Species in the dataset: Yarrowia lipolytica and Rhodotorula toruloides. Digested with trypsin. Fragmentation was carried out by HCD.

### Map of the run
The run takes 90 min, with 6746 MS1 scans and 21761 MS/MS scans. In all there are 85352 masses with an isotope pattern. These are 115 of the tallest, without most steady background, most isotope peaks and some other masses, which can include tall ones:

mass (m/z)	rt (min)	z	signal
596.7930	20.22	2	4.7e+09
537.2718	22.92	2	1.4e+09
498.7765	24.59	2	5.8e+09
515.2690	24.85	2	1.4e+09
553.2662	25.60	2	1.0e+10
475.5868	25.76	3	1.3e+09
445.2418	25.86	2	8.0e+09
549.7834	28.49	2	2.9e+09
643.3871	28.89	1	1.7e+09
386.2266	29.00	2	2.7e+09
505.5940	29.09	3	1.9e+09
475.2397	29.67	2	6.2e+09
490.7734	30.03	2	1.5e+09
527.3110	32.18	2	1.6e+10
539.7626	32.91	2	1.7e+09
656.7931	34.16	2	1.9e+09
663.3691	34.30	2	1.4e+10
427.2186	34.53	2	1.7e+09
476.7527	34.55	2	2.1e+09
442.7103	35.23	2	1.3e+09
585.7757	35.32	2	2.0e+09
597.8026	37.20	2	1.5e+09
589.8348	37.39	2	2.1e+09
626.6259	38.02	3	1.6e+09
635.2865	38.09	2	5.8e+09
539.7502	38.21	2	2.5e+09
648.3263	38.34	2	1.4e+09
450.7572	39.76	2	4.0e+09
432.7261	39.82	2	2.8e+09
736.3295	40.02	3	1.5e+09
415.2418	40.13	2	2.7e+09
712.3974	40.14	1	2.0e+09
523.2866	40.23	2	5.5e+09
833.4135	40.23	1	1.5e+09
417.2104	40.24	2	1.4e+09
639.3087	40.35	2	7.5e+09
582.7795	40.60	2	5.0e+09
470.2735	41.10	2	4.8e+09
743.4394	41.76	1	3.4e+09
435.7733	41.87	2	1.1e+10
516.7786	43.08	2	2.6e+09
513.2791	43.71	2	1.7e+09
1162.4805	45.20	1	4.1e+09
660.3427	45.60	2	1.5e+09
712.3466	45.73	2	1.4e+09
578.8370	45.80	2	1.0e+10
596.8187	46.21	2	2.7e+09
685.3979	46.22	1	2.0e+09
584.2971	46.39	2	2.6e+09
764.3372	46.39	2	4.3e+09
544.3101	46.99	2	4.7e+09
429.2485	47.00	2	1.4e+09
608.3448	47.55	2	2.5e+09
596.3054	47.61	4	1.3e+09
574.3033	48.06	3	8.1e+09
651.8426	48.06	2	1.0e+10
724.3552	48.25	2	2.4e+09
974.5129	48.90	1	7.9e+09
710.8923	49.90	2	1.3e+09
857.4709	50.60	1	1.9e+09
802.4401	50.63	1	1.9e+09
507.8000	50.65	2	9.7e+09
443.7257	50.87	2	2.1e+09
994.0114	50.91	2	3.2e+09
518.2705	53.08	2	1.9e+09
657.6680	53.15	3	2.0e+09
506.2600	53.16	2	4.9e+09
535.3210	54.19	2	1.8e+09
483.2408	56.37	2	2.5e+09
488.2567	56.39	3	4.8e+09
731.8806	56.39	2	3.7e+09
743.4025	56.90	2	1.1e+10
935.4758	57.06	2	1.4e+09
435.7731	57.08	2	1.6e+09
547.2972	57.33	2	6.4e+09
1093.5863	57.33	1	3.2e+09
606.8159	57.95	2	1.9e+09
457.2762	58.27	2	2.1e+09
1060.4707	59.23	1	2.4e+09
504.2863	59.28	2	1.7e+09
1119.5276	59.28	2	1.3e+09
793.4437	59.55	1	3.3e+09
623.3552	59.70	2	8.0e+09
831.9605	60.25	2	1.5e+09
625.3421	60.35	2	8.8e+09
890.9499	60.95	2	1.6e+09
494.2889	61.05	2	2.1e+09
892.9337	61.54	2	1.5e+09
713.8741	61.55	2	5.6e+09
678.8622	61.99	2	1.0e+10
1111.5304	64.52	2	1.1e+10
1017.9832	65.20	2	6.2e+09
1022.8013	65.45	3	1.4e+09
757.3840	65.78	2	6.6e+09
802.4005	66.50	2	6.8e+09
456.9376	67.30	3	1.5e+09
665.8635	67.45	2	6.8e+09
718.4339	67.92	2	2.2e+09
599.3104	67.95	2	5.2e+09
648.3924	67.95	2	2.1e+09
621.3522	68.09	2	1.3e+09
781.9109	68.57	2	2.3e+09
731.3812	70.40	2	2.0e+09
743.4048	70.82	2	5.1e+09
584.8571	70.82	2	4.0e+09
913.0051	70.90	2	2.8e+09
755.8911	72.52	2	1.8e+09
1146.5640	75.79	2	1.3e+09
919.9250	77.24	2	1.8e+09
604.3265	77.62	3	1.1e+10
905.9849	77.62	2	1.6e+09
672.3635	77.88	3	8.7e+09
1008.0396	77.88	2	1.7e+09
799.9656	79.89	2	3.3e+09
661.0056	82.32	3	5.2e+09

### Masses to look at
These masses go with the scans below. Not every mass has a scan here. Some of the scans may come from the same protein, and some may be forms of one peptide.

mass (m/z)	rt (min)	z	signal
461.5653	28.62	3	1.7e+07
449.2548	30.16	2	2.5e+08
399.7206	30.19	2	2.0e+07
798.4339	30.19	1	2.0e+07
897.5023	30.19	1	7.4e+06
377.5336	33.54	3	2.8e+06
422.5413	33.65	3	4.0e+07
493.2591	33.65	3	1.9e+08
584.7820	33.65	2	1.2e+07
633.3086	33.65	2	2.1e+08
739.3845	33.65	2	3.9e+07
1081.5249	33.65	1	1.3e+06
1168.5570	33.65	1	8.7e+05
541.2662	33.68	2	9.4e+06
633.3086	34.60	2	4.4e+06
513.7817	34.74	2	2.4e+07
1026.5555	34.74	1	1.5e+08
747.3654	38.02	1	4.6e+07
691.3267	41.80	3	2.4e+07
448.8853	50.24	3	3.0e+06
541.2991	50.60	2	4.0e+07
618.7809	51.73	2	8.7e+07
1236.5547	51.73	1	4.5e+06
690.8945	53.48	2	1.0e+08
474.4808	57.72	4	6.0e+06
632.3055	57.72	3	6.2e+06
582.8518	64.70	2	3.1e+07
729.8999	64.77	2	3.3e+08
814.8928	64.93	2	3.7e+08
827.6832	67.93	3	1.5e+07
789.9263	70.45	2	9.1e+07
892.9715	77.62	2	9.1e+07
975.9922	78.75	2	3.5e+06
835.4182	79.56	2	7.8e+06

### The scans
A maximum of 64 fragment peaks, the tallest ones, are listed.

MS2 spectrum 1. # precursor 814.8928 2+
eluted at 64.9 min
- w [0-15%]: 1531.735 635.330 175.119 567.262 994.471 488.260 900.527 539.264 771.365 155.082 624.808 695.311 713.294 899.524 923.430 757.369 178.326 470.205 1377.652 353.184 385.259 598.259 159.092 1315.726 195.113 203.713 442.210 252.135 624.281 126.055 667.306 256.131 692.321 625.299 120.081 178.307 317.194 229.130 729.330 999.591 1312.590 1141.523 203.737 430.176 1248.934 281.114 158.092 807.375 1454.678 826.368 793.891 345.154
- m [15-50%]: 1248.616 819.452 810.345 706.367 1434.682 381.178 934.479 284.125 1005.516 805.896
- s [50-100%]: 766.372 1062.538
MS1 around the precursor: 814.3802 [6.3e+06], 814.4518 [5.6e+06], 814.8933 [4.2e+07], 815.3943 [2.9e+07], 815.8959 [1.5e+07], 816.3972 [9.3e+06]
Call: PPGEWGADIAFGNAAR
Estimated confidence: secure
Interpreted peaks: {"120.081": "imm F", "155.082": "int. PG", "158.092": "y_1-NH3", "159.092": "imm W", "175.119": "y_1", "195.113": "b_2", "229.130": "y_2-NH3", "252.135": "b_3", "284.125": "int. PGE", "317.194": "y_3", "353.184": "a_4", "381.178": "b_4", "430.176": "int. GEWG", "470.205": "int. PGEW", "488.260": "y_5", "539.264": "a_5", "567.262": "b_5", "624.281": "b_6", "624.808": "y_12^2", "635.330": "y_6", "706.367": "y_7", "757.369": "y_15-H2O^2", "766.372": "y_15^2", "805.896": "parent-H2O^2", "810.345": "b_8", "819.452": "y_8", "923.430": "b_9", "934.479": "y_9", "994.471": "b_10", "1005.516": "y_10", "1062.538": "y_11", "1248.616": "y_12", "1312.590": "b_13", "1377.652": "y_13", "1434.682": "y_14", "1454.678": "b_15", "1531.735": "y_15"}

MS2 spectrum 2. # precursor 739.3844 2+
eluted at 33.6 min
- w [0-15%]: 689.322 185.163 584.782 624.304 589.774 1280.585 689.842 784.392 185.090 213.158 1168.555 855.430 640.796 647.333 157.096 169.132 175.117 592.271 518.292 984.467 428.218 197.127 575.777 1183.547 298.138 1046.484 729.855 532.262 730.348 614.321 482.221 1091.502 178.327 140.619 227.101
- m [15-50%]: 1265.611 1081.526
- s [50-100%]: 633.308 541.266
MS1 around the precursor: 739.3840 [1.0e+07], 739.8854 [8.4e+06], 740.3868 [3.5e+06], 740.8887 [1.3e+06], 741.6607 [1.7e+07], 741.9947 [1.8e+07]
Call: VIPSPEAHETIER
Estimated confidence: secure
Interpreted peaks: {"157.096": "int. PS-CO", "175.117": "y_1", "185.090": "int. PS", "185.163": "a_2", "213.158": "b_2", "227.101": "int. PE", "298.138": "int. PEA", "428.218": "y_7^2", "482.221": "int. PSPEA", "518.292": "y_4", "532.262": "y_9-H2O^2", "541.266": "y_9^2", "575.777": "y_10-H2O^2", "584.782": "y_10^2", "624.304": "y_11-H2O^2", "633.308": "y_11^2", "647.333": "y_5", "784.392": "y_6", "855.430": "y_7", "984.467": "y_8", "1081.526": "y_9", "1168.555": "y_10", "1265.611": "y_11"}

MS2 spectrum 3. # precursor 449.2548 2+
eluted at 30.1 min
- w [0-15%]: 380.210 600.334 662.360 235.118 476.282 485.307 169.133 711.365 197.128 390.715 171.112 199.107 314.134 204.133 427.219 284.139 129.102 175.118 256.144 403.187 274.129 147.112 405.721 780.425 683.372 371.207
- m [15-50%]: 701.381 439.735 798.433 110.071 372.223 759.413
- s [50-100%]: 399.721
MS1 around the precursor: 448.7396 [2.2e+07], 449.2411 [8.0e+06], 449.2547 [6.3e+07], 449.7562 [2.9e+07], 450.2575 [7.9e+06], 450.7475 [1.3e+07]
Call: VPTDLPAGK
Estimated confidence: secure
Interpreted peaks: {"129.102": "y_1-H2O", "147.112": "y_1", "169.133": "a_2", "171.112": "int. PT-CO", "197.128": "b_2", "199.107": "int. PT", "204.133": "y_2", "314.134": "int. PTD", "372.223": "y_4", "390.715": "y_8-H2O^2", "399.721": "y_8^2", "427.219": "int. PTDL", "485.307": "y_5", "600.334": "y_6", "683.372": "y_7-H2O", "701.381": "y_7", "780.425": "y_8-H2O", "798.433": "y_8"}

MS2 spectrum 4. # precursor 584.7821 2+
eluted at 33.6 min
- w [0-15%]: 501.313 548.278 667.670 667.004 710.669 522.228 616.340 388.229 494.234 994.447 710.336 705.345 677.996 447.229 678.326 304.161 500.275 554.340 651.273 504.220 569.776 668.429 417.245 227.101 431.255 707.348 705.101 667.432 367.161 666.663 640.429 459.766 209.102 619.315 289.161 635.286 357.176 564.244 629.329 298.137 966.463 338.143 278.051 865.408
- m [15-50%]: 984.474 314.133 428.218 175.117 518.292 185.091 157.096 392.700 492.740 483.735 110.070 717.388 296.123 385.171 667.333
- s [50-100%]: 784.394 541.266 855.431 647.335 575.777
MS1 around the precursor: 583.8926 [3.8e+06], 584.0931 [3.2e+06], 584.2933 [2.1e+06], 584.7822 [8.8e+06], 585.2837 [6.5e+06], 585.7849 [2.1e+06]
Relative to scan 2, this peptide measures about 309.20 Da lighter. The two peak together, so the shorter may have broken off the longer in the ion source. The peaks in common include scan 2's y_1, y_4, y_5, y_6, y_7, y_7^2, y_8 and y_9^2.
Call: SPEAHETIER
Estimated confidence: secure
Interpreted peaks: {"110.070": "imm H", "157.096": "a_2", "175.117": "y_1", "185.091": "b_2", "209.102": "int. AH", "227.101": "int. PE", "296.123": "b_3-H2O", "298.137": "int. PEA", "304.161": "y_2", "314.133": "b_3", "338.143": "int. EAH", "357.176": "a_4", "367.161": "b_4-H2O", "385.171": "b_4", "392.700": "y_6^2", "417.245": "y_3", "428.218": "y_7^2", "483.735": "y_8-H2O^2", "492.740": "y_8^2", "494.234": "a_5", "504.220": "b_5-H2O", "518.292": "y_4", "522.228": "b_5", "541.266": "y_9^2", "564.244": "int. PEAHE", "575.777": "parent-H2O^2", "629.329": "y_5-H2O", "647.335": "y_5", "651.273": "b_6", "784.394": "y_6", "855.431": "y_7", "865.408": "b_8", "966.463": "y_8-H2O", "984.474": "y_8", "994.447": "b_9"}

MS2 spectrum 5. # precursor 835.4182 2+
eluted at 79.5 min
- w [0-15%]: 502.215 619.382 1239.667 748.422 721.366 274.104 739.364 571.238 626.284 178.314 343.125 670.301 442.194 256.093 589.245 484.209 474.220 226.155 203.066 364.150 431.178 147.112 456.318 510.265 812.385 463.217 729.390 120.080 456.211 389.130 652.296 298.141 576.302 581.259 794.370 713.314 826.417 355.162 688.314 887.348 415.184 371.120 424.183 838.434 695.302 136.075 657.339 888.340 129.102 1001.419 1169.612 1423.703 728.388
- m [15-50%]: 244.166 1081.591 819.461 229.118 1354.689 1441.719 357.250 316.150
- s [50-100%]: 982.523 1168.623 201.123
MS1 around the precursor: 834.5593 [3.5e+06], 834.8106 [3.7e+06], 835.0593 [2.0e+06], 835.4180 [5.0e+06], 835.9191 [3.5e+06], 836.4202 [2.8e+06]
Call: DLSDASVYAEYVLPK
Estimated confidence: secure
Interpreted peaks: {"129.102": "y_1-H2O", "136.075": "imm Y", "147.112": "y_1", "201.123": "a_2", "203.066": "int. SD", "226.155": "y_2-H2O", "229.118": "b_2", "244.166": "y_2", "256.093": "int. SDA-H2O", "274.104": "int. SDA", "298.141": "b_3-H2O", "316.150": "b_3", "357.250": "y_3", "364.150": "int. YAE", "431.178": "b_4", "456.318": "y_4", "463.217": "int. VYAE", "474.220": "a_5", "484.209": "b_5-H2O", "502.215": "b_5", "571.238": "b_6-H2O", "576.302": "y_10-NH3^2", "589.245": "b_6", "619.382": "y_5", "670.301": "b_7-H2O", "688.314": "b_7", "721.366": "y_13^2", "748.422": "y_6", "819.461": "y_7", "826.417": "parent-H2O^2", "982.523": "y_8", "1081.591": "y_9", "1168.623": "y_10", "1239.667": "y_11", "1354.689": "y_12", "1423.703": "y_13-H2O", "1441.719": "y_13"}

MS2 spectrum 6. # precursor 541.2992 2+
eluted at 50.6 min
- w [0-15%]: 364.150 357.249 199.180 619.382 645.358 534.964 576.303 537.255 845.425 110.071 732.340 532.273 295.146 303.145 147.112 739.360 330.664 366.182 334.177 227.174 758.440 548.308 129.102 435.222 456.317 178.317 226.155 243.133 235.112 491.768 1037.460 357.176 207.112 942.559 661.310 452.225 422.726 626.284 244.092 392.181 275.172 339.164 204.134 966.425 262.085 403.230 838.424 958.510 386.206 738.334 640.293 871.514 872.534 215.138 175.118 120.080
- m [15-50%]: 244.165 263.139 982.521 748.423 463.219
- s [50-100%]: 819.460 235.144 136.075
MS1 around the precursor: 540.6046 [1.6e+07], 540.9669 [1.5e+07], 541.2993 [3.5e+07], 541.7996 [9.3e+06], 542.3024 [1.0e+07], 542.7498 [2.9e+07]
Relative to scan 5, this peptide measures about 588.24 Da lighter. Recurring here: that scan's y_1, y_2, y_3, y_4, y_5, y_6, y_7 and y_8.
Call: VYAEYVLPK
Estimated confidence: secure
Interpreted peaks: {"129.102": "y_1-H2O", "136.075": "imm Y", "147.112": "y_1", "226.155": "y_2-H2O", "235.144": "a_2", "244.165": "y_2", "263.139": "b_2", "334.177": "b_3", "357.249": "y_3", "364.150": "int. YAE", "392.181": "int. EYV", "435.222": "a_4", "456.317": "y_4", "463.219": "b_4", "491.768": "y_8^2", "619.382": "y_5", "626.284": "b_5", "748.423": "y_6", "819.460": "y_7", "838.424": "b_7", "982.521": "y_8"}

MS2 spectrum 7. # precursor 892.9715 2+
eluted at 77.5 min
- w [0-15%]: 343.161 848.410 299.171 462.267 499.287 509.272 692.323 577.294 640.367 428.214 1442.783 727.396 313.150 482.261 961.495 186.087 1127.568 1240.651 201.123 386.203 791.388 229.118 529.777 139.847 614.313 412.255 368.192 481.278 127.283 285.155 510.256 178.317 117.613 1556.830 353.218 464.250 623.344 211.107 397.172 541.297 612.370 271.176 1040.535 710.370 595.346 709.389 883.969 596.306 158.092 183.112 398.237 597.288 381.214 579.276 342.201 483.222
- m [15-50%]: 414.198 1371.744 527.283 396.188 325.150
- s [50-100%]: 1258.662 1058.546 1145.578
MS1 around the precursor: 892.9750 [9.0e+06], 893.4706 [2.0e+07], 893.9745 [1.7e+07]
Call: EVNAILSPLGVDDSLSR
Estimated confidence: secure
Interpreted peaks: {"158.092": "y_1-NH3", "186.087": "int. NA", "201.123": "a_2", "211.107": "b_2-H2O", "229.118": "b_2", "285.155": "int. VNA", "299.171": "int. NAI", "325.150": "b_3-H2O", "343.161": "b_3", "386.203": "a_4", "396.188": "b_4-H2O", "397.172": "b_4-NH3", "398.237": "int. VNAI", "412.255": "int. NAIL", "414.198": "b_4", "462.267": "y_4", "482.261": "int. PLGVD", "499.287": "a_5", "509.272": "b_5-H2O", "510.256": "b_5-NH3", "527.283": "b_5", "529.777": "y_10^2", "577.294": "y_5", "597.288": "int. PLGVDD", "612.370": "a_6", "623.344": "b_6-NH3", "640.367": "b_6", "692.323": "y_6", "709.389": "b_7-H2O", "710.370": "b_7-NH3", "727.396": "b_7", "791.388": "y_7", "848.410": "y_8", "883.969": "parent-H2O^2", "961.495": "y_9", "1040.535": "y_10-H2O", "1058.546": "y_10", "1127.568": "y_11-H2O", "1145.578": "y_11", "1240.651": "y_12-H2O", "1258.662": "y_12", "1371.744": "y_13", "1442.783": "y_14", "1556.830": "y_15"}

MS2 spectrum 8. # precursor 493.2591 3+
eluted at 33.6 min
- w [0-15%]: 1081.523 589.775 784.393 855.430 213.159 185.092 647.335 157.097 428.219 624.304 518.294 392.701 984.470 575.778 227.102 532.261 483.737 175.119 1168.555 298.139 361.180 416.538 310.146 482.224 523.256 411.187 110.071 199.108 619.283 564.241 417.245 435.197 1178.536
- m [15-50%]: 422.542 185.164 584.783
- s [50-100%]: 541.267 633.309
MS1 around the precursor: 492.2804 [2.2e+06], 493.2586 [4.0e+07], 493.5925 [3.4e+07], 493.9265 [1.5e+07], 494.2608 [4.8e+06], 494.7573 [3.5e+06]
The same neutral mass as scan 2, in a different charge state and at about the same time. Recurring here: that scan's y_7, y_7^2, y_8, y_9, y_9^2, y_10, y_10^2 and y_11^2.
Call: VIPSPEAHETIER
Estimated confidence: secure
Interpreted peaks: {"110.071": "imm H", "157.097": "int. PS-CO", "175.119": "y_1", "185.092": "int. PS", "185.164": "a_2", "199.108": "int. PE-CO", "213.159": "b_2", "227.102": "int. PE", "298.139": "int. PEA", "392.701": "y_6^2", "411.187": "int. PSPE", "417.245": "y_3", "422.542": "y_11^3", "428.219": "y_7^2", "435.197": "int. PEAH", "482.224": "int. PSPEA", "483.737": "y_8-H2O^2", "518.294": "y_4", "532.261": "y_9-H2O^2", "541.267": "y_9^2", "564.241": "int. PEAHE", "575.778": "y_10-H2O^2", "584.783": "y_10^2", "619.283": "int. PSPEAH", "624.304": "y_11-H2O^2", "633.309": "y_11^2", "647.335": "y_5", "784.393": "y_6", "855.430": "y_7", "984.470": "y_8", "1081.523": "y_9", "1168.555": "y_10"}

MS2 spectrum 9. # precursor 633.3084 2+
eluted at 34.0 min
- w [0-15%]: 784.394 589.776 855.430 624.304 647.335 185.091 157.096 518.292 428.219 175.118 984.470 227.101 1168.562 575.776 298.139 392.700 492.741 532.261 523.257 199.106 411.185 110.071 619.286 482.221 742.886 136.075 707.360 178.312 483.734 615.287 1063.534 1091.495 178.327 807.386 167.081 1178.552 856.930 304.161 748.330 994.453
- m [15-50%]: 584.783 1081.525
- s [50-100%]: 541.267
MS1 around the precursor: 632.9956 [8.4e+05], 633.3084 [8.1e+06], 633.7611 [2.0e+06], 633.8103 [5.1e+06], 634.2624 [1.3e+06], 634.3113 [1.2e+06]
Against scan 4, the neutral mass is about 97.05 Da heavier. The two peak together, so the shorter may have broken off the longer in the ion source. Recurring here: that scan's y_5, y_6, y_6^2, y_7, y_7^2, y_8, y_8^2 and y_9^2. Shifted by that mass: scan 4's b_3 to 411.185 (b_4 here), b_4 to 482.221 (b_5 here), b_5 to 619.286 (b_6 here), b_6 to 748.330 (b_7 here), b_9 to 1091.495 (b_10 here).
Call: PSPEAHETIER
Estimated confidence: secure
Interpreted peaks: {"110.071": "imm H", "157.096": "a_2", "167.081": "b_2-H2O", "175.118": "y_1", "185.091": "b_2", "199.106": "int. PE-CO", "227.101": "int. PE", "298.139": "int. PEA", "304.161": "y_2", "392.700": "y_6^2", "411.185": "b_4", "428.219": "y_7^2", "482.221": "b_5", "483.734": "y_8-H2O^2", "492.741": "y_8^2", "518.292": "y_4", "532.261": "y_9-H2O^2", "541.267": "y_9^2", "575.776": "y_10-H2O^2", "584.783": "y_10^2", "619.286": "b_6", "624.304": "parent-H2O^2", "647.335": "y_5", "748.330": "b_7", "784.394": "y_6", "855.430": "y_7", "984.470": "y_8", "1081.525": "y_9", "1091.495": "b_10", "1168.562": "y_10"}

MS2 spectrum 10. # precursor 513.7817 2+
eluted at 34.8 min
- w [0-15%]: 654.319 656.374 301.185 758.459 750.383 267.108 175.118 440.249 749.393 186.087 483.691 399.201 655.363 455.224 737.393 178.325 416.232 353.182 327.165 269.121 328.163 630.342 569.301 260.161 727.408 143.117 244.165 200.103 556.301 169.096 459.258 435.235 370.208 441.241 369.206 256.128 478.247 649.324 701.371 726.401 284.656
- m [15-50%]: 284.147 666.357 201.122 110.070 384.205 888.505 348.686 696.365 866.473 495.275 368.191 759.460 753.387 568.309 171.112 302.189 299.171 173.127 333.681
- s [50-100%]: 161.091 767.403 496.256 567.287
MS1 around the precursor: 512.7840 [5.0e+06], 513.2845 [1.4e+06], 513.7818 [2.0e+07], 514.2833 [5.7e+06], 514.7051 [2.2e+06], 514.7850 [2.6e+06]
Call: ISPAAQQAVAA
Estimated confidence: secure
Interpreted peaks: {"161.091": "y_2", "173.127": "a_2", "201.122": "b_2", "256.128": "int. SPA", "260.161": "y_3", "299.171": "int. QAV", "327.165": "int. SPAA", "328.163": "int. AQQ", "368.191": "int. PAAQ", "369.206": "b_4", "370.208": "int. QAVA", "440.249": "b_5", "459.258": "y_5", "567.287": "int. PAAQQA", "568.309": "b_6", "696.365": "b_7", "749.393": "b_8-H2O", "750.383": "b_8-NH3", "767.403": "b_8", "866.473": "b_9"}

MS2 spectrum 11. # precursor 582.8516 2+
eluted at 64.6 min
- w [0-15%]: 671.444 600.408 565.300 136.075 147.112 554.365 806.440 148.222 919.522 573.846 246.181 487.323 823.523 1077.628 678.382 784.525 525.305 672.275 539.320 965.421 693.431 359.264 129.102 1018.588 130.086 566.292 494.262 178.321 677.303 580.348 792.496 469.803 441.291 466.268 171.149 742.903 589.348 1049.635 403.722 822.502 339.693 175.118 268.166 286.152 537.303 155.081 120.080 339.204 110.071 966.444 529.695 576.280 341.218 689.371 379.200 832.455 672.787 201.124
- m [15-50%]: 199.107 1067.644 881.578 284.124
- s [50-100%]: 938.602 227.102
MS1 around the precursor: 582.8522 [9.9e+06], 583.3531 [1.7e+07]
Call: PEGPLAIQIVK
Estimated confidence: secure
Interpreted peaks: {"129.102": "y_1-H2O", "130.086": "y_1-NH3", "147.112": "y_1", "155.081": "int. GP", "199.107": "a_2", "227.102": "b_2", "246.181": "y_2", "268.166": "int. GPL", "284.124": "b_3", "339.204": "int. GPLA", "341.218": "int. QIV", "359.264": "y_3", "441.291": "y_8^2", "466.268": "a_5", "469.803": "y_9^2", "487.323": "y_4", "494.262": "b_5", "537.303": "a_6", "565.300": "b_6", "573.846": "parent-H2O^2", "600.408": "y_5", "671.444": "y_6", "678.382": "b_7", "784.525": "y_7", "806.440": "b_8", "881.578": "y_8", "919.522": "b_9", "938.602": "y_9", "1018.588": "b_10", "1049.635": "y_10-H2O", "1067.644": "y_10"}

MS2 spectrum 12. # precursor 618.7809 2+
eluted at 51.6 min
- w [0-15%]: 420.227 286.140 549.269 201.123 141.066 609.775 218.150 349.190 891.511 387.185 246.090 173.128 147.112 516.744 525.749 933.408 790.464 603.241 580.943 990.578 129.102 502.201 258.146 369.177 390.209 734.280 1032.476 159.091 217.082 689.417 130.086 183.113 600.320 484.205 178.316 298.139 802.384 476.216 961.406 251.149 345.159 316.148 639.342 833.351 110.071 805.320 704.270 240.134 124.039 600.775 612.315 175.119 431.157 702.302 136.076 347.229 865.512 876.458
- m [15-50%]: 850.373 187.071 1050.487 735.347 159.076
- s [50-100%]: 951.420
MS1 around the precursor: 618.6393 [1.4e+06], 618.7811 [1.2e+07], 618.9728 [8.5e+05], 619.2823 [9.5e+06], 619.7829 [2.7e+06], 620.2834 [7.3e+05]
Call: GEVTDWEAMAK
Estimated confidence: secure
Interpreted peaks: {"129.102": "y_1-H2O", "130.086": "y_1-NH3", "147.112": "y_1", "159.076": "a_2", "159.091": "imm W", "187.071": "b_2", "201.123": "y_2-NH3", "217.082": "int. TD", "218.150": "y_2", "258.146": "a_3", "286.140": "b_3", "298.139": "int. VTD-H2O", "316.148": "int. VTD", "349.190": "y_3", "369.177": "b_4-H2O", "387.185": "b_4", "420.227": "y_4", "431.157": "int. DWE", "476.216": "y_8^2", "484.205": "b_5-H2O", "516.744": "y_9-H2O^2", "525.749": "y_9^2", "549.269": "y_5", "609.775": "parent-H2O^2", "735.347": "y_6", "833.351": "y_7-NH3", "850.373": "y_7", "933.408": "y_8-H2O", "951.420": "y_8", "1032.476": "y_9-H2O", "1050.487": "y_9"}

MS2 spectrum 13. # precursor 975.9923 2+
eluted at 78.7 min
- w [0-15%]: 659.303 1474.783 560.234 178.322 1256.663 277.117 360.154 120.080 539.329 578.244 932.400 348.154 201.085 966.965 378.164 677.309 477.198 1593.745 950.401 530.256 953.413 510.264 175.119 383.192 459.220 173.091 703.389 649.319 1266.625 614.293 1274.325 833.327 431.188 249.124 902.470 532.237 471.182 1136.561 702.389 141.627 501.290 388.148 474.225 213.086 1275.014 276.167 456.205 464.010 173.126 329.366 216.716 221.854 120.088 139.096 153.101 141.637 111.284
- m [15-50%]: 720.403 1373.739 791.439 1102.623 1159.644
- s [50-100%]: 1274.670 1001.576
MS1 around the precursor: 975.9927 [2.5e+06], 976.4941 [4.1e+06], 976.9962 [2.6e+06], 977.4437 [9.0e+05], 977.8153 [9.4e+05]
Call: unassigned

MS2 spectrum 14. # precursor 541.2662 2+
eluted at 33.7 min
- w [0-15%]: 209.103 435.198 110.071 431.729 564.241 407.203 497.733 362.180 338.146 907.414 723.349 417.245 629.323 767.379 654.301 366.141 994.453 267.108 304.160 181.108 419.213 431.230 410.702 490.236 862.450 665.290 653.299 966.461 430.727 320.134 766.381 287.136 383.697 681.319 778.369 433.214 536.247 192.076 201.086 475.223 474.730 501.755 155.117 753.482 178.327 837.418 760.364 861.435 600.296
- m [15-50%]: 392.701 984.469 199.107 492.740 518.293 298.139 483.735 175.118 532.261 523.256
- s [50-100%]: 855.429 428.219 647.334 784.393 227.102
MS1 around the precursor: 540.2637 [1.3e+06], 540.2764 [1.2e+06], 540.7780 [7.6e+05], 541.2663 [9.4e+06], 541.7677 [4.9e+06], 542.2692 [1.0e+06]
Relative to scan 4, the neutral mass is about 87.03 Da lighter. Recurring here: that scan's y_4, y_5, y_6, y_6^2, y_7, y_7^2, y_8 and y_8^2. Shifted by that mass: scan 4's b_3 to 227.102 (b_2 here), b_4 to 298.139 (b_3 here), b_5 to 435.198 (b_4 here), b_6 to 564.241 (b_5 here), b_8 to 778.369 (b_7 here).
Call: PEAHETIER
Estimated confidence: secure
Interpreted peaks: {"110.071": "imm H", "175.118": "y_1", "181.108": "int. AH-CO", "199.107": "a_2", "201.086": "int. EA", "209.103": "int. AH", "227.102": "b_2", "267.108": "int. HE", "287.136": "y_2-NH3", "298.139": "b_3", "304.160": "y_2", "320.134": "int. EAH-H2O", "338.146": "int. EAH", "383.697": "y_6-H2O^2", "392.701": "y_6^2", "407.203": "a_4", "417.245": "y_3", "419.213": "y_7-H2O^2", "428.219": "y_7^2", "435.198": "b_4", "483.735": "y_8-H2O^2", "492.740": "y_8^2", "518.293": "y_4", "532.261": "parent-H2O^2", "536.247": "a_5", "564.241": "b_5", "629.323": "y_5-H2O", "647.334": "y_5", "665.290": "b_6", "760.364": "b_7-H2O", "766.381": "y_6-H2O", "778.369": "b_7", "784.393": "y_6", "837.418": "y_7-H2O", "855.429": "y_7", "907.414": "b_8", "966.461": "y_8-H2O", "984.469": "y_8"}

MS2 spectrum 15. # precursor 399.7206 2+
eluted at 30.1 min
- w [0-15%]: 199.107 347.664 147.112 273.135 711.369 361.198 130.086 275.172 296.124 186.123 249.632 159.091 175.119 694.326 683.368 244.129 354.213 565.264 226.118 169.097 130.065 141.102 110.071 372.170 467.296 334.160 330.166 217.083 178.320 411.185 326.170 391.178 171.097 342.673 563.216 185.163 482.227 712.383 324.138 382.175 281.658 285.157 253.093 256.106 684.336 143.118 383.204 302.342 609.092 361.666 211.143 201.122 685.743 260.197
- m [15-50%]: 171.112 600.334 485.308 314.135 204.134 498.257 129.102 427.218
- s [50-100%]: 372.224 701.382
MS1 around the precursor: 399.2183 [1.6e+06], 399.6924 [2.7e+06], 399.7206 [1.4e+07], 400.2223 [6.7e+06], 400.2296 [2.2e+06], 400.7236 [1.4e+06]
Against scan 3, the neutral mass is about 99.07 Da lighter. The two peak together, so the shorter may have broken off the longer in the ion source. Recurring here: that scan's y_1, y_2, y_4, y_5, y_6 and y_7.
Call: PTDLPAGK
Estimated confidence: secure
Interpreted peaks: {"129.102": "y_1-H2O", "130.086": "y_1-NH3", "141.102": "int. PA-CO", "147.112": "y_1", "169.097": "int. PA", "171.112": "a_2", "186.123": "y_2-H2O", "199.107": "b_2", "204.134": "y_2", "211.143": "int. LP", "217.083": "int. TD", "226.118": "int. PAG", "275.172": "y_3", "296.124": "b_3-H2O", "314.135": "b_3", "326.170": "int. DLP", "330.166": "int. TDL", "354.213": "y_4-H2O", "372.224": "y_4", "427.218": "b_4", "485.308": "y_5", "600.334": "y_6", "683.368": "y_7-H2O", "701.382": "y_7"}

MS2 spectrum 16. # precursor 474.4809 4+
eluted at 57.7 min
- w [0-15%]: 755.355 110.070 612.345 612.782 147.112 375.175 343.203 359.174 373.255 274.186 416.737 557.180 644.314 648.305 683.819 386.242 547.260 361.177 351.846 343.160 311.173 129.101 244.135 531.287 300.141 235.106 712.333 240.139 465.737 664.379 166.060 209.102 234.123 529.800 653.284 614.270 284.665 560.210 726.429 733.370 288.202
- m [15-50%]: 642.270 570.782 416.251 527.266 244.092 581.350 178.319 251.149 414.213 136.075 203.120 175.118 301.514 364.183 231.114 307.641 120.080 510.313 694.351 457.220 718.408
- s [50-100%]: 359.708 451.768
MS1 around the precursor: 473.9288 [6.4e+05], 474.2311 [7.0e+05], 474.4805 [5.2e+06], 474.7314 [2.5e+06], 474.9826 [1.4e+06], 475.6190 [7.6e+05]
Call: IHYC[Nethylmaleimide]ISC[Trioxidation]AIHAHVVR
Estimated confidence: probable
Interpreted peaks: {"110.070": "imm H", "136.075": "imm Y", "175.118": "y_1", "209.102": "int. HA", "240.139": "y_6^3", "251.149": "b_2", "274.186": "y_2", "301.514": "y_8^3", "351.846": "y_9^3", "359.708": "y_6^2", "373.255": "y_3", "414.213": "b_3", "416.251": "y_7^2", "451.768": "y_8^2", "510.313": "y_4", "527.266": "y_9^2", "570.782": "y_10^2", "581.350": "y_5", "614.270": "a_4", "642.270": "b_4", "718.408": "y_6", "755.355": "b_5"}

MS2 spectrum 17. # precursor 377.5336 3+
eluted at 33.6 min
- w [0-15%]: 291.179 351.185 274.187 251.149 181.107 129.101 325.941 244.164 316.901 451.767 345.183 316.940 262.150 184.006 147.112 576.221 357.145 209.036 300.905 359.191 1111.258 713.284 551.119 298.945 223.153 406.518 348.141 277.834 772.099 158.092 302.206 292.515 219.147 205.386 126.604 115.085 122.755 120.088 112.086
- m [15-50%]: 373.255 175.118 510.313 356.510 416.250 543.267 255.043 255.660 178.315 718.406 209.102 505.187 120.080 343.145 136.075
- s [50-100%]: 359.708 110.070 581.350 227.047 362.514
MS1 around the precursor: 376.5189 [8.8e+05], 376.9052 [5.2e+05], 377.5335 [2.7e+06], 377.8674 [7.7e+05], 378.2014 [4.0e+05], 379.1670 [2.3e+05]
Against scan 16, the neutral mass is about 764.32 Da lighter. The peaks in common include scan 16's y_2, y_3, y_4, y_5, y_6, y_6^2, y_7^2 and y_8^2.
Call: C[Nethylmaleimide]AIHAHVVR
Estimated confidence: secure
Interpreted peaks: {"110.070": "imm H", "112.086": "imm R-NH3", "158.092": "y_1-NH3", "175.118": "y_1", "181.107": "int. HA-CO", "209.102": "int. HA", "223.153": "int. IH-CO", "251.149": "int. IH", "255.660": "y_4^2", "274.187": "y_2", "277.834": "y_7^3", "291.179": "y_5^2", "359.708": "y_6^2", "373.255": "y_3", "416.250": "y_7^2", "451.767": "y_8^2", "510.313": "y_4", "581.350": "y_5", "718.406": "y_6"}

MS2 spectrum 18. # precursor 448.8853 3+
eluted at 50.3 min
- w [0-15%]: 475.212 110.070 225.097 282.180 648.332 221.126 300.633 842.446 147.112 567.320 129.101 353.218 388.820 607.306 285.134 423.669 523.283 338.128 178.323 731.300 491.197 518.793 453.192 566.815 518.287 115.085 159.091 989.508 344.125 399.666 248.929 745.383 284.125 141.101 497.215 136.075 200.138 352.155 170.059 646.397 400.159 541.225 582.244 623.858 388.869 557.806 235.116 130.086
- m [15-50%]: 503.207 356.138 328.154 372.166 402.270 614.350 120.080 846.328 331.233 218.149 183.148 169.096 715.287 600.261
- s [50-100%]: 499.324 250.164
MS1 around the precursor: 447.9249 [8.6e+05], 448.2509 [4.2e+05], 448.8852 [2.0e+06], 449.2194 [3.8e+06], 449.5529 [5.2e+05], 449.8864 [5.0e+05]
Call: MSHFPMDPALAK
Estimated confidence: secure
Interpreted peaks: {"110.070": "imm H", "120.080": "imm F", "129.101": "y_1-H2O", "130.086": "y_1-NH3", "141.101": "int. PA-CO", "147.112": "y_1", "169.096": "int. PA", "200.138": "y_2-H2O", "218.149": "y_2", "225.097": "int. SH", "250.164": "y_5^2", "282.180": "int. PAL", "284.125": "int. DPA", "285.134": "int. HF", "300.633": "b_5^2", "331.233": "y_3", "338.128": "b_3-H2O", "344.125": "int. PMD", "353.218": "int. PALA", "356.138": "b_3", "372.166": "int. SHF", "402.270": "y_4", "423.669": "b_7^2", "475.212": "a_4", "491.197": "int. FPMD", "499.324": "y_5", "503.207": "b_4", "582.244": "b_5-H2O", "600.261": "b_5", "607.306": "y_11^2", "614.350": "y_6", "731.300": "b_6", "745.383": "y_7", "842.446": "y_8", "846.328": "b_7", "989.508": "y_9"}

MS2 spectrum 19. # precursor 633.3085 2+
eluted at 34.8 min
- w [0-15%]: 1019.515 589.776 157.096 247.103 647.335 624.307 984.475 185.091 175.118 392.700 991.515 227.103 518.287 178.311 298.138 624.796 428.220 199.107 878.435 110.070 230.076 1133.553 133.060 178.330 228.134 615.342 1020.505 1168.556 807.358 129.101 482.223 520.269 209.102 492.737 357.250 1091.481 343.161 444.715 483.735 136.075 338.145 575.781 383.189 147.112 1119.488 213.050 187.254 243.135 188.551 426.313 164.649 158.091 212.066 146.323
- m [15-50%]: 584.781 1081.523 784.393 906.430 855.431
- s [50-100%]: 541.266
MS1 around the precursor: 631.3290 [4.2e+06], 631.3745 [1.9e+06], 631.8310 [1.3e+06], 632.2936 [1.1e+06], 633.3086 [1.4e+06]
Same precursor as scan 9. Recurring here: that scan's y_7, y_7^2, y_8, y_8^2, y_9, y_9^2, y_10 and y_10^2.
Call: PSPEAHETIER
Estimated confidence: secure
Interpreted peaks: {"110.070": "imm H", "157.096": "a_2", "158.091": "y_1-NH3", "175.118": "y_1", "185.091": "b_2", "199.107": "int. PE-CO", "209.102": "int. AH", "227.103": "int. PE", "243.135": "int. IE", "298.138": "int. PEA", "338.145": "int. EAH", "392.700": "y_6^2", "428.220": "y_7^2", "482.223": "b_5", "483.735": "y_8-H2O^2", "492.737": "y_8^2", "518.287": "y_4", "541.266": "y_9^2", "575.781": "y_10-H2O^2", "584.781": "y_10^2", "624.307": "parent-H2O^2", "624.796": "parent-NH3^2", "647.335": "y_5", "784.393": "y_6", "855.431": "y_7", "984.475": "y_8", "1081.523": "y_9", "1168.556": "y_10"}

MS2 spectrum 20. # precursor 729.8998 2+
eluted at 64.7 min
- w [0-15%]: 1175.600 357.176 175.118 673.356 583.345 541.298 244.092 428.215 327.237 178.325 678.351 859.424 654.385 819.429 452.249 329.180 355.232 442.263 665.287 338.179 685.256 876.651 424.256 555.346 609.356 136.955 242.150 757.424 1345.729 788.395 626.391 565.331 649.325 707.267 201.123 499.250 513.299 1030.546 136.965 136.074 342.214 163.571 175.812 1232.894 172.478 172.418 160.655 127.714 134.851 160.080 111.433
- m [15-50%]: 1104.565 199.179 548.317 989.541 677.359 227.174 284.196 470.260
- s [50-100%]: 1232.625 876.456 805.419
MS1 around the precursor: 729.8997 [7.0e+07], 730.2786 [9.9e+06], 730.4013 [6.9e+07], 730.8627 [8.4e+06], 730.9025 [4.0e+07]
Call: LLGADLAQEPIYR
Estimated confidence: secure
Interpreted peaks: {"136.074": "imm Y", "175.118": "y_1", "199.179": "a_2", "227.174": "b_2", "242.150": "int. LGA", "244.092": "int. GAD", "284.196": "b_3", "327.237": "a_4", "338.179": "y_2", "355.232": "b_4", "357.176": "int. LGAD", "428.215": "int. DLAQ", "442.263": "a_5", "452.249": "b_5-H2O", "470.260": "b_5", "548.317": "y_4", "555.346": "a_6", "565.331": "b_6-H2O", "583.345": "b_6", "654.385": "b_7", "673.356": "y_12^2", "677.359": "y_5", "788.395": "y_6-NH3", "805.419": "y_6", "859.424": "y_7-NH3", "876.456": "y_7", "989.541": "y_8", "1104.565": "y_9", "1175.600": "y_10", "1232.625": "y_11"}

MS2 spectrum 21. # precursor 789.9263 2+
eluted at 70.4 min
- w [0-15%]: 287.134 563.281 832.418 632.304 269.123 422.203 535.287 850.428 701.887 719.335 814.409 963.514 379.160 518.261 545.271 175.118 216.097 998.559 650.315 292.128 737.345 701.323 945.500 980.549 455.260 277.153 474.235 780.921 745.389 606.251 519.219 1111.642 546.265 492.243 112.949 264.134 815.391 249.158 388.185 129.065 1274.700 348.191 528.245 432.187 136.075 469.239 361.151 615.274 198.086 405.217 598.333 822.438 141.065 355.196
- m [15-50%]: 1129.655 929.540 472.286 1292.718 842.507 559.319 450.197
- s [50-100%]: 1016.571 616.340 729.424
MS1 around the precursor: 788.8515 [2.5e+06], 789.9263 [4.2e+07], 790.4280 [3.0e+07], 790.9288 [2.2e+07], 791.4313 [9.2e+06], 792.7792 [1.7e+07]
Call: ASQYLSSLIGSPSLR
Estimated confidence: secure
Interpreted peaks: {"136.075": "imm Y", "141.065": "b_2-H2O", "175.118": "y_1", "198.086": "int. SQ-H2O", "216.097": "int. SQ", "249.158": "int. YL-CO", "264.134": "int. QY-CO", "269.123": "b_3-H2O", "277.153": "int. YL", "287.134": "b_3", "292.128": "int. QY", "355.196": "int. IGSP", "361.151": "int. SQY-H2O", "379.160": "int. SQY", "422.203": "a_4", "432.187": "b_4-H2O", "450.197": "b_4", "455.260": "y_4-NH3", "472.286": "y_4", "492.243": "int. SQYL", "535.287": "a_5", "545.271": "b_5-H2O", "559.319": "y_5", "563.281": "b_5", "598.333": "y_6-H2O", "616.340": "y_6", "632.304": "b_6-H2O", "650.315": "b_6", "701.887": "y_13-H2O^2", "719.335": "b_7-H2O", "729.424": "y_7", "737.345": "b_7", "780.921": "parent-H2O^2", "822.438": "a_8", "832.418": "b_8-H2O", "842.507": "y_8", "850.428": "b_8", "929.540": "y_9", "945.500": "b_9-H2O", "963.514": "b_9", "998.559": "y_10-H2O", "1016.571": "y_10", "1111.642": "y_11-H2O", "1129.655": "y_11", "1274.700": "y_12-H2O", "1292.718": "y_12"}

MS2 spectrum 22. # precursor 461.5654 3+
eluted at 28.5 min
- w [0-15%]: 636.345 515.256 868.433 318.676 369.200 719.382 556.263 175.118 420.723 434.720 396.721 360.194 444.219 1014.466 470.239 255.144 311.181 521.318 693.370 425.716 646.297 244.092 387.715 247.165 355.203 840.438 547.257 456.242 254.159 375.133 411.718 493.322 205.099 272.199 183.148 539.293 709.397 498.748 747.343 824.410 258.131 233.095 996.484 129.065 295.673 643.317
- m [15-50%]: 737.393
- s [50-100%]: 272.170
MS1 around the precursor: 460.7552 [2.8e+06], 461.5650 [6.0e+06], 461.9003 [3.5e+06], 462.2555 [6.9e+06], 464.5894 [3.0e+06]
Call: PGRPIDTMAGDPR
Estimated confidence: secure
Interpreted peaks: {"129.065": "int. AG", "175.118": "y_1", "205.099": "int. TM-CO", "233.095": "int. TM", "244.092": "int. AGD", "254.159": "y_2-H2O", "255.144": "y_2-NH3", "258.131": "y_5^2", "272.170": "y_2", "311.181": "b_3", "318.676": "b_6^2", "360.194": "b_7-H2O^2", "369.200": "b_7^2", "375.133": "int. MAGD", "425.716": "b_8-H2O^2", "434.720": "b_8^2", "444.219": "y_4", "470.239": "b_9^2", "493.322": "a_5", "498.748": "b_10^2", "515.256": "y_5", "521.318": "b_5", "547.257": "b_11-H2O^2", "556.263": "b_11^2", "636.345": "b_6", "643.317": "y_12^2", "646.297": "y_6", "709.397": "a_7", "719.382": "b_7-H2O", "737.393": "b_7", "747.343": "y_7", "840.438": "a_8", "868.433": "b_8", "996.484": "b_10"}

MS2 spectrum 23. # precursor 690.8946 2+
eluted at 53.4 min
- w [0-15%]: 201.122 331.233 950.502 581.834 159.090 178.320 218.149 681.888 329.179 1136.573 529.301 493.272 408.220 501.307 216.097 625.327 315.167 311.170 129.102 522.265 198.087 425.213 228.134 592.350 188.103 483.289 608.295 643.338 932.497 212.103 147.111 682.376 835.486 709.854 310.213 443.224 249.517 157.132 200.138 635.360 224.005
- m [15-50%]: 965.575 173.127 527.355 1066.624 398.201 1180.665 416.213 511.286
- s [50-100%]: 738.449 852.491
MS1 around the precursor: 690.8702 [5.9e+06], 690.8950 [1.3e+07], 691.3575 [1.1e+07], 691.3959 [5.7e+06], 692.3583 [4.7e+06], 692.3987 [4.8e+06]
Call: SLNTLNPNPVLAK
Estimated confidence: secure
Interpreted peaks: {"129.102": "y_1-H2O", "147.111": "y_1", "173.127": "a_2", "188.103": "int. NT-CO", "198.087": "int. NT-H2O", "200.138": "y_2-H2O", "201.122": "b_2", "212.103": "int. NP", "216.097": "int. NT", "218.149": "y_2", "228.134": "int. LN", "310.213": "int. PVL", "311.170": "int. NPV", "315.167": "b_3", "329.179": "int. LNT", "331.233": "y_3", "398.201": "b_4-H2O", "408.220": "int. PNPV", "416.213": "b_4", "443.224": "int. NTLN", "483.289": "y_9^2", "511.286": "b_5-H2O", "527.355": "y_5", "529.301": "b_5", "581.834": "y_11-H2O^2", "625.327": "b_6-H2O", "643.338": "b_6", "681.888": "parent-H2O^2", "682.376": "parent-NH3^2", "738.449": "y_7", "852.491": "y_8", "965.575": "y_9", "1066.624": "y_10", "1180.665": "y_11"}

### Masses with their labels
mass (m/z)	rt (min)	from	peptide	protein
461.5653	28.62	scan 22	PGRPIDTMAGDPR	Large ribosomal subunit protein mL40 (A0A0K3CEQ8)
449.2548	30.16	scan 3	VPTDLPAGK	Large ribosomal subunit protein mL40 (A0A0K3CEQ8)
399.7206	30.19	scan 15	PTDLPAGK	Large ribosomal subunit protein mL40 (A0A0K3CEQ8)
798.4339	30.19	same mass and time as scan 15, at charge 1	PTDLPAGK	Large ribosomal subunit protein mL40 (A0A0K3CEQ8)
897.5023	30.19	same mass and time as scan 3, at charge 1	VPTDLPAGK	Large ribosomal subunit protein mL40 (A0A0K3CEQ8)
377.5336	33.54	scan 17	C[Nethylmaleimide]AIHAHVVR	40S ribosomal protein S26 (A0A0K3CG32)
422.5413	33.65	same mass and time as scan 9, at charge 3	PSPEAHETIER	Large ribosomal subunit protein mL40 (A0A0K3CEQ8)
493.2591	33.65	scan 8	VIPSPEAHETIER	Large ribosomal subunit protein mL40 (A0A0K3CEQ8)
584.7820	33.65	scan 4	SPEAHETIER	Large ribosomal subunit protein mL40 (A0A0K3CEQ8)
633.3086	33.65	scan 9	PSPEAHETIER	Large ribosomal subunit protein mL40 (A0A0K3CEQ8)
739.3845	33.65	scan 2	VIPSPEAHETIER	Large ribosomal subunit protein mL40 (A0A0K3CEQ8)
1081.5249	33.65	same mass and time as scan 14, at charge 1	PEAHETIER	Large ribosomal subunit protein mL40 (A0A0K3CEQ8)
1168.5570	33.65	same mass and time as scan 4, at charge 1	SPEAHETIER	Large ribosomal subunit protein mL40 (A0A0K3CEQ8)
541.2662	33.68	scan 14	PEAHETIER	Large ribosomal subunit protein mL40 (A0A0K3CEQ8)
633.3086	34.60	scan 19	PSPEAHETIER	Large ribosomal subunit protein mL40 (A0A0K3CEQ8)
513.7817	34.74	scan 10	ISPAAQQAVAA	40S ribosomal protein S26 (A0A0K3CG32)
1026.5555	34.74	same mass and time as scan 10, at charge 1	ISPAAQQAVAA	40S ribosomal protein S26 (A0A0K3CG32)
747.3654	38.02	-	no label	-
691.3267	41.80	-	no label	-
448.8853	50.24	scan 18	MSHFPMDPALAK	Pre-mRNA-splicing factor ATP-dependent RNA helicase PRP16 (A0A0K3CHJ6)
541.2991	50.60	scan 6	VYAEYVLPK	40S ribosomal protein S26 (A0A0K3CG32)
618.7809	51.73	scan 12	GEVTDWEAMAK	glycine dehydrogenase (aminomethyl-transferring) (A0A061B115)
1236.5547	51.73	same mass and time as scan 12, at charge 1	GEVTDWEAMAK	glycine dehydrogenase (aminomethyl-transferring) (A0A061B115)
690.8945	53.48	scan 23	SLNTLNPNPVLAK	Pre-mRNA-splicing factor ATP-dependent RNA helicase PRP16 (A0A0K3CHJ6)
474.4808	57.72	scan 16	IHYC[Nethylmaleimide]ISC[Trioxidation]AIHAHVVR	40S ribosomal protein S26 (A0A0K3CG32)
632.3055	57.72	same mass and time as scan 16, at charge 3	IHYC[Nethylmaleimide]ISC[Trioxidation]AIHAHVVR	40S ribosomal protein S26 (A0A0K3CG32)
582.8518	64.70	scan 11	PEGPLAIQIVK	P-loop containing nucleoside triphosphate hydrolase protein (A0A0K3CR32)
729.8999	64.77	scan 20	LLGADLAQEPIYR	P-loop containing nucleoside triphosphate hydrolase protein (A0A0K3CR32)
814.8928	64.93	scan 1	PPGEWGADIAFGNAAR	glycine dehydrogenase (aminomethyl-transferring) (A0A061B115)
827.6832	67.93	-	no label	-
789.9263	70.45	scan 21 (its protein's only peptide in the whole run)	ASQYLSSLIGSPSLR	RHTO0S20e02586g1_1 (A0A061BLK1) (rests on one peptide)
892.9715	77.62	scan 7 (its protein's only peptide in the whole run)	EVNAILSPLGVDDSLSR	FGENESH: predicted gene_1.120 protein (A0A0K3C3V7) (rests on one peptide)
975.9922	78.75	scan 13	no label	-
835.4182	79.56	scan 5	DLSDASVYAEYVLPK	40S ribosomal protein S26 (A0A0K3CG32)

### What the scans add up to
- Scans 1 and 12: 2 peptides of glycine dehydrogenase (aminomethyl-transferring) (RHTO0S_05e06458g, A0A061B115). These scans cover residues 287-297 and 320-335 of its 1068 residues.
- Scans 2, 3, 4, 8, 9, 14, 15, 19 and 22: 7 peptides of Large ribosomal subunit protein mL40 (FGENESH: predicted gene_5.458, A0A0K3CEQ8). These scans cover residues 39-51, 76-88 and 158-166 of its 191 residues.
- Scans 5, 6, 10, 16 and 17: 5 peptides of 40S ribosomal protein S26 (FGENESH: predicted gene_6.258, A0A0K3CG32). These scans cover residues 93-107, 112-126 and 151-161 of its 164 residues.
- Scans 11 and 20: 2 peptides of P-loop containing nucleoside triphosphate hydrolase protein (FGENESH: predicted gene_11.23, A0A0K3CR32). These scans cover residues 479-489 and 801-813 of its 980 residues.
- Scans 18 and 23: 2 peptides of Pre-mRNA-splicing factor ATP-dependent RNA helicase PRP16 (FGENESH: predicted gene_8.129, A0A0K3CHJ6). These scans cover residues 23-35 and 1027-1038 of its 1303 residues.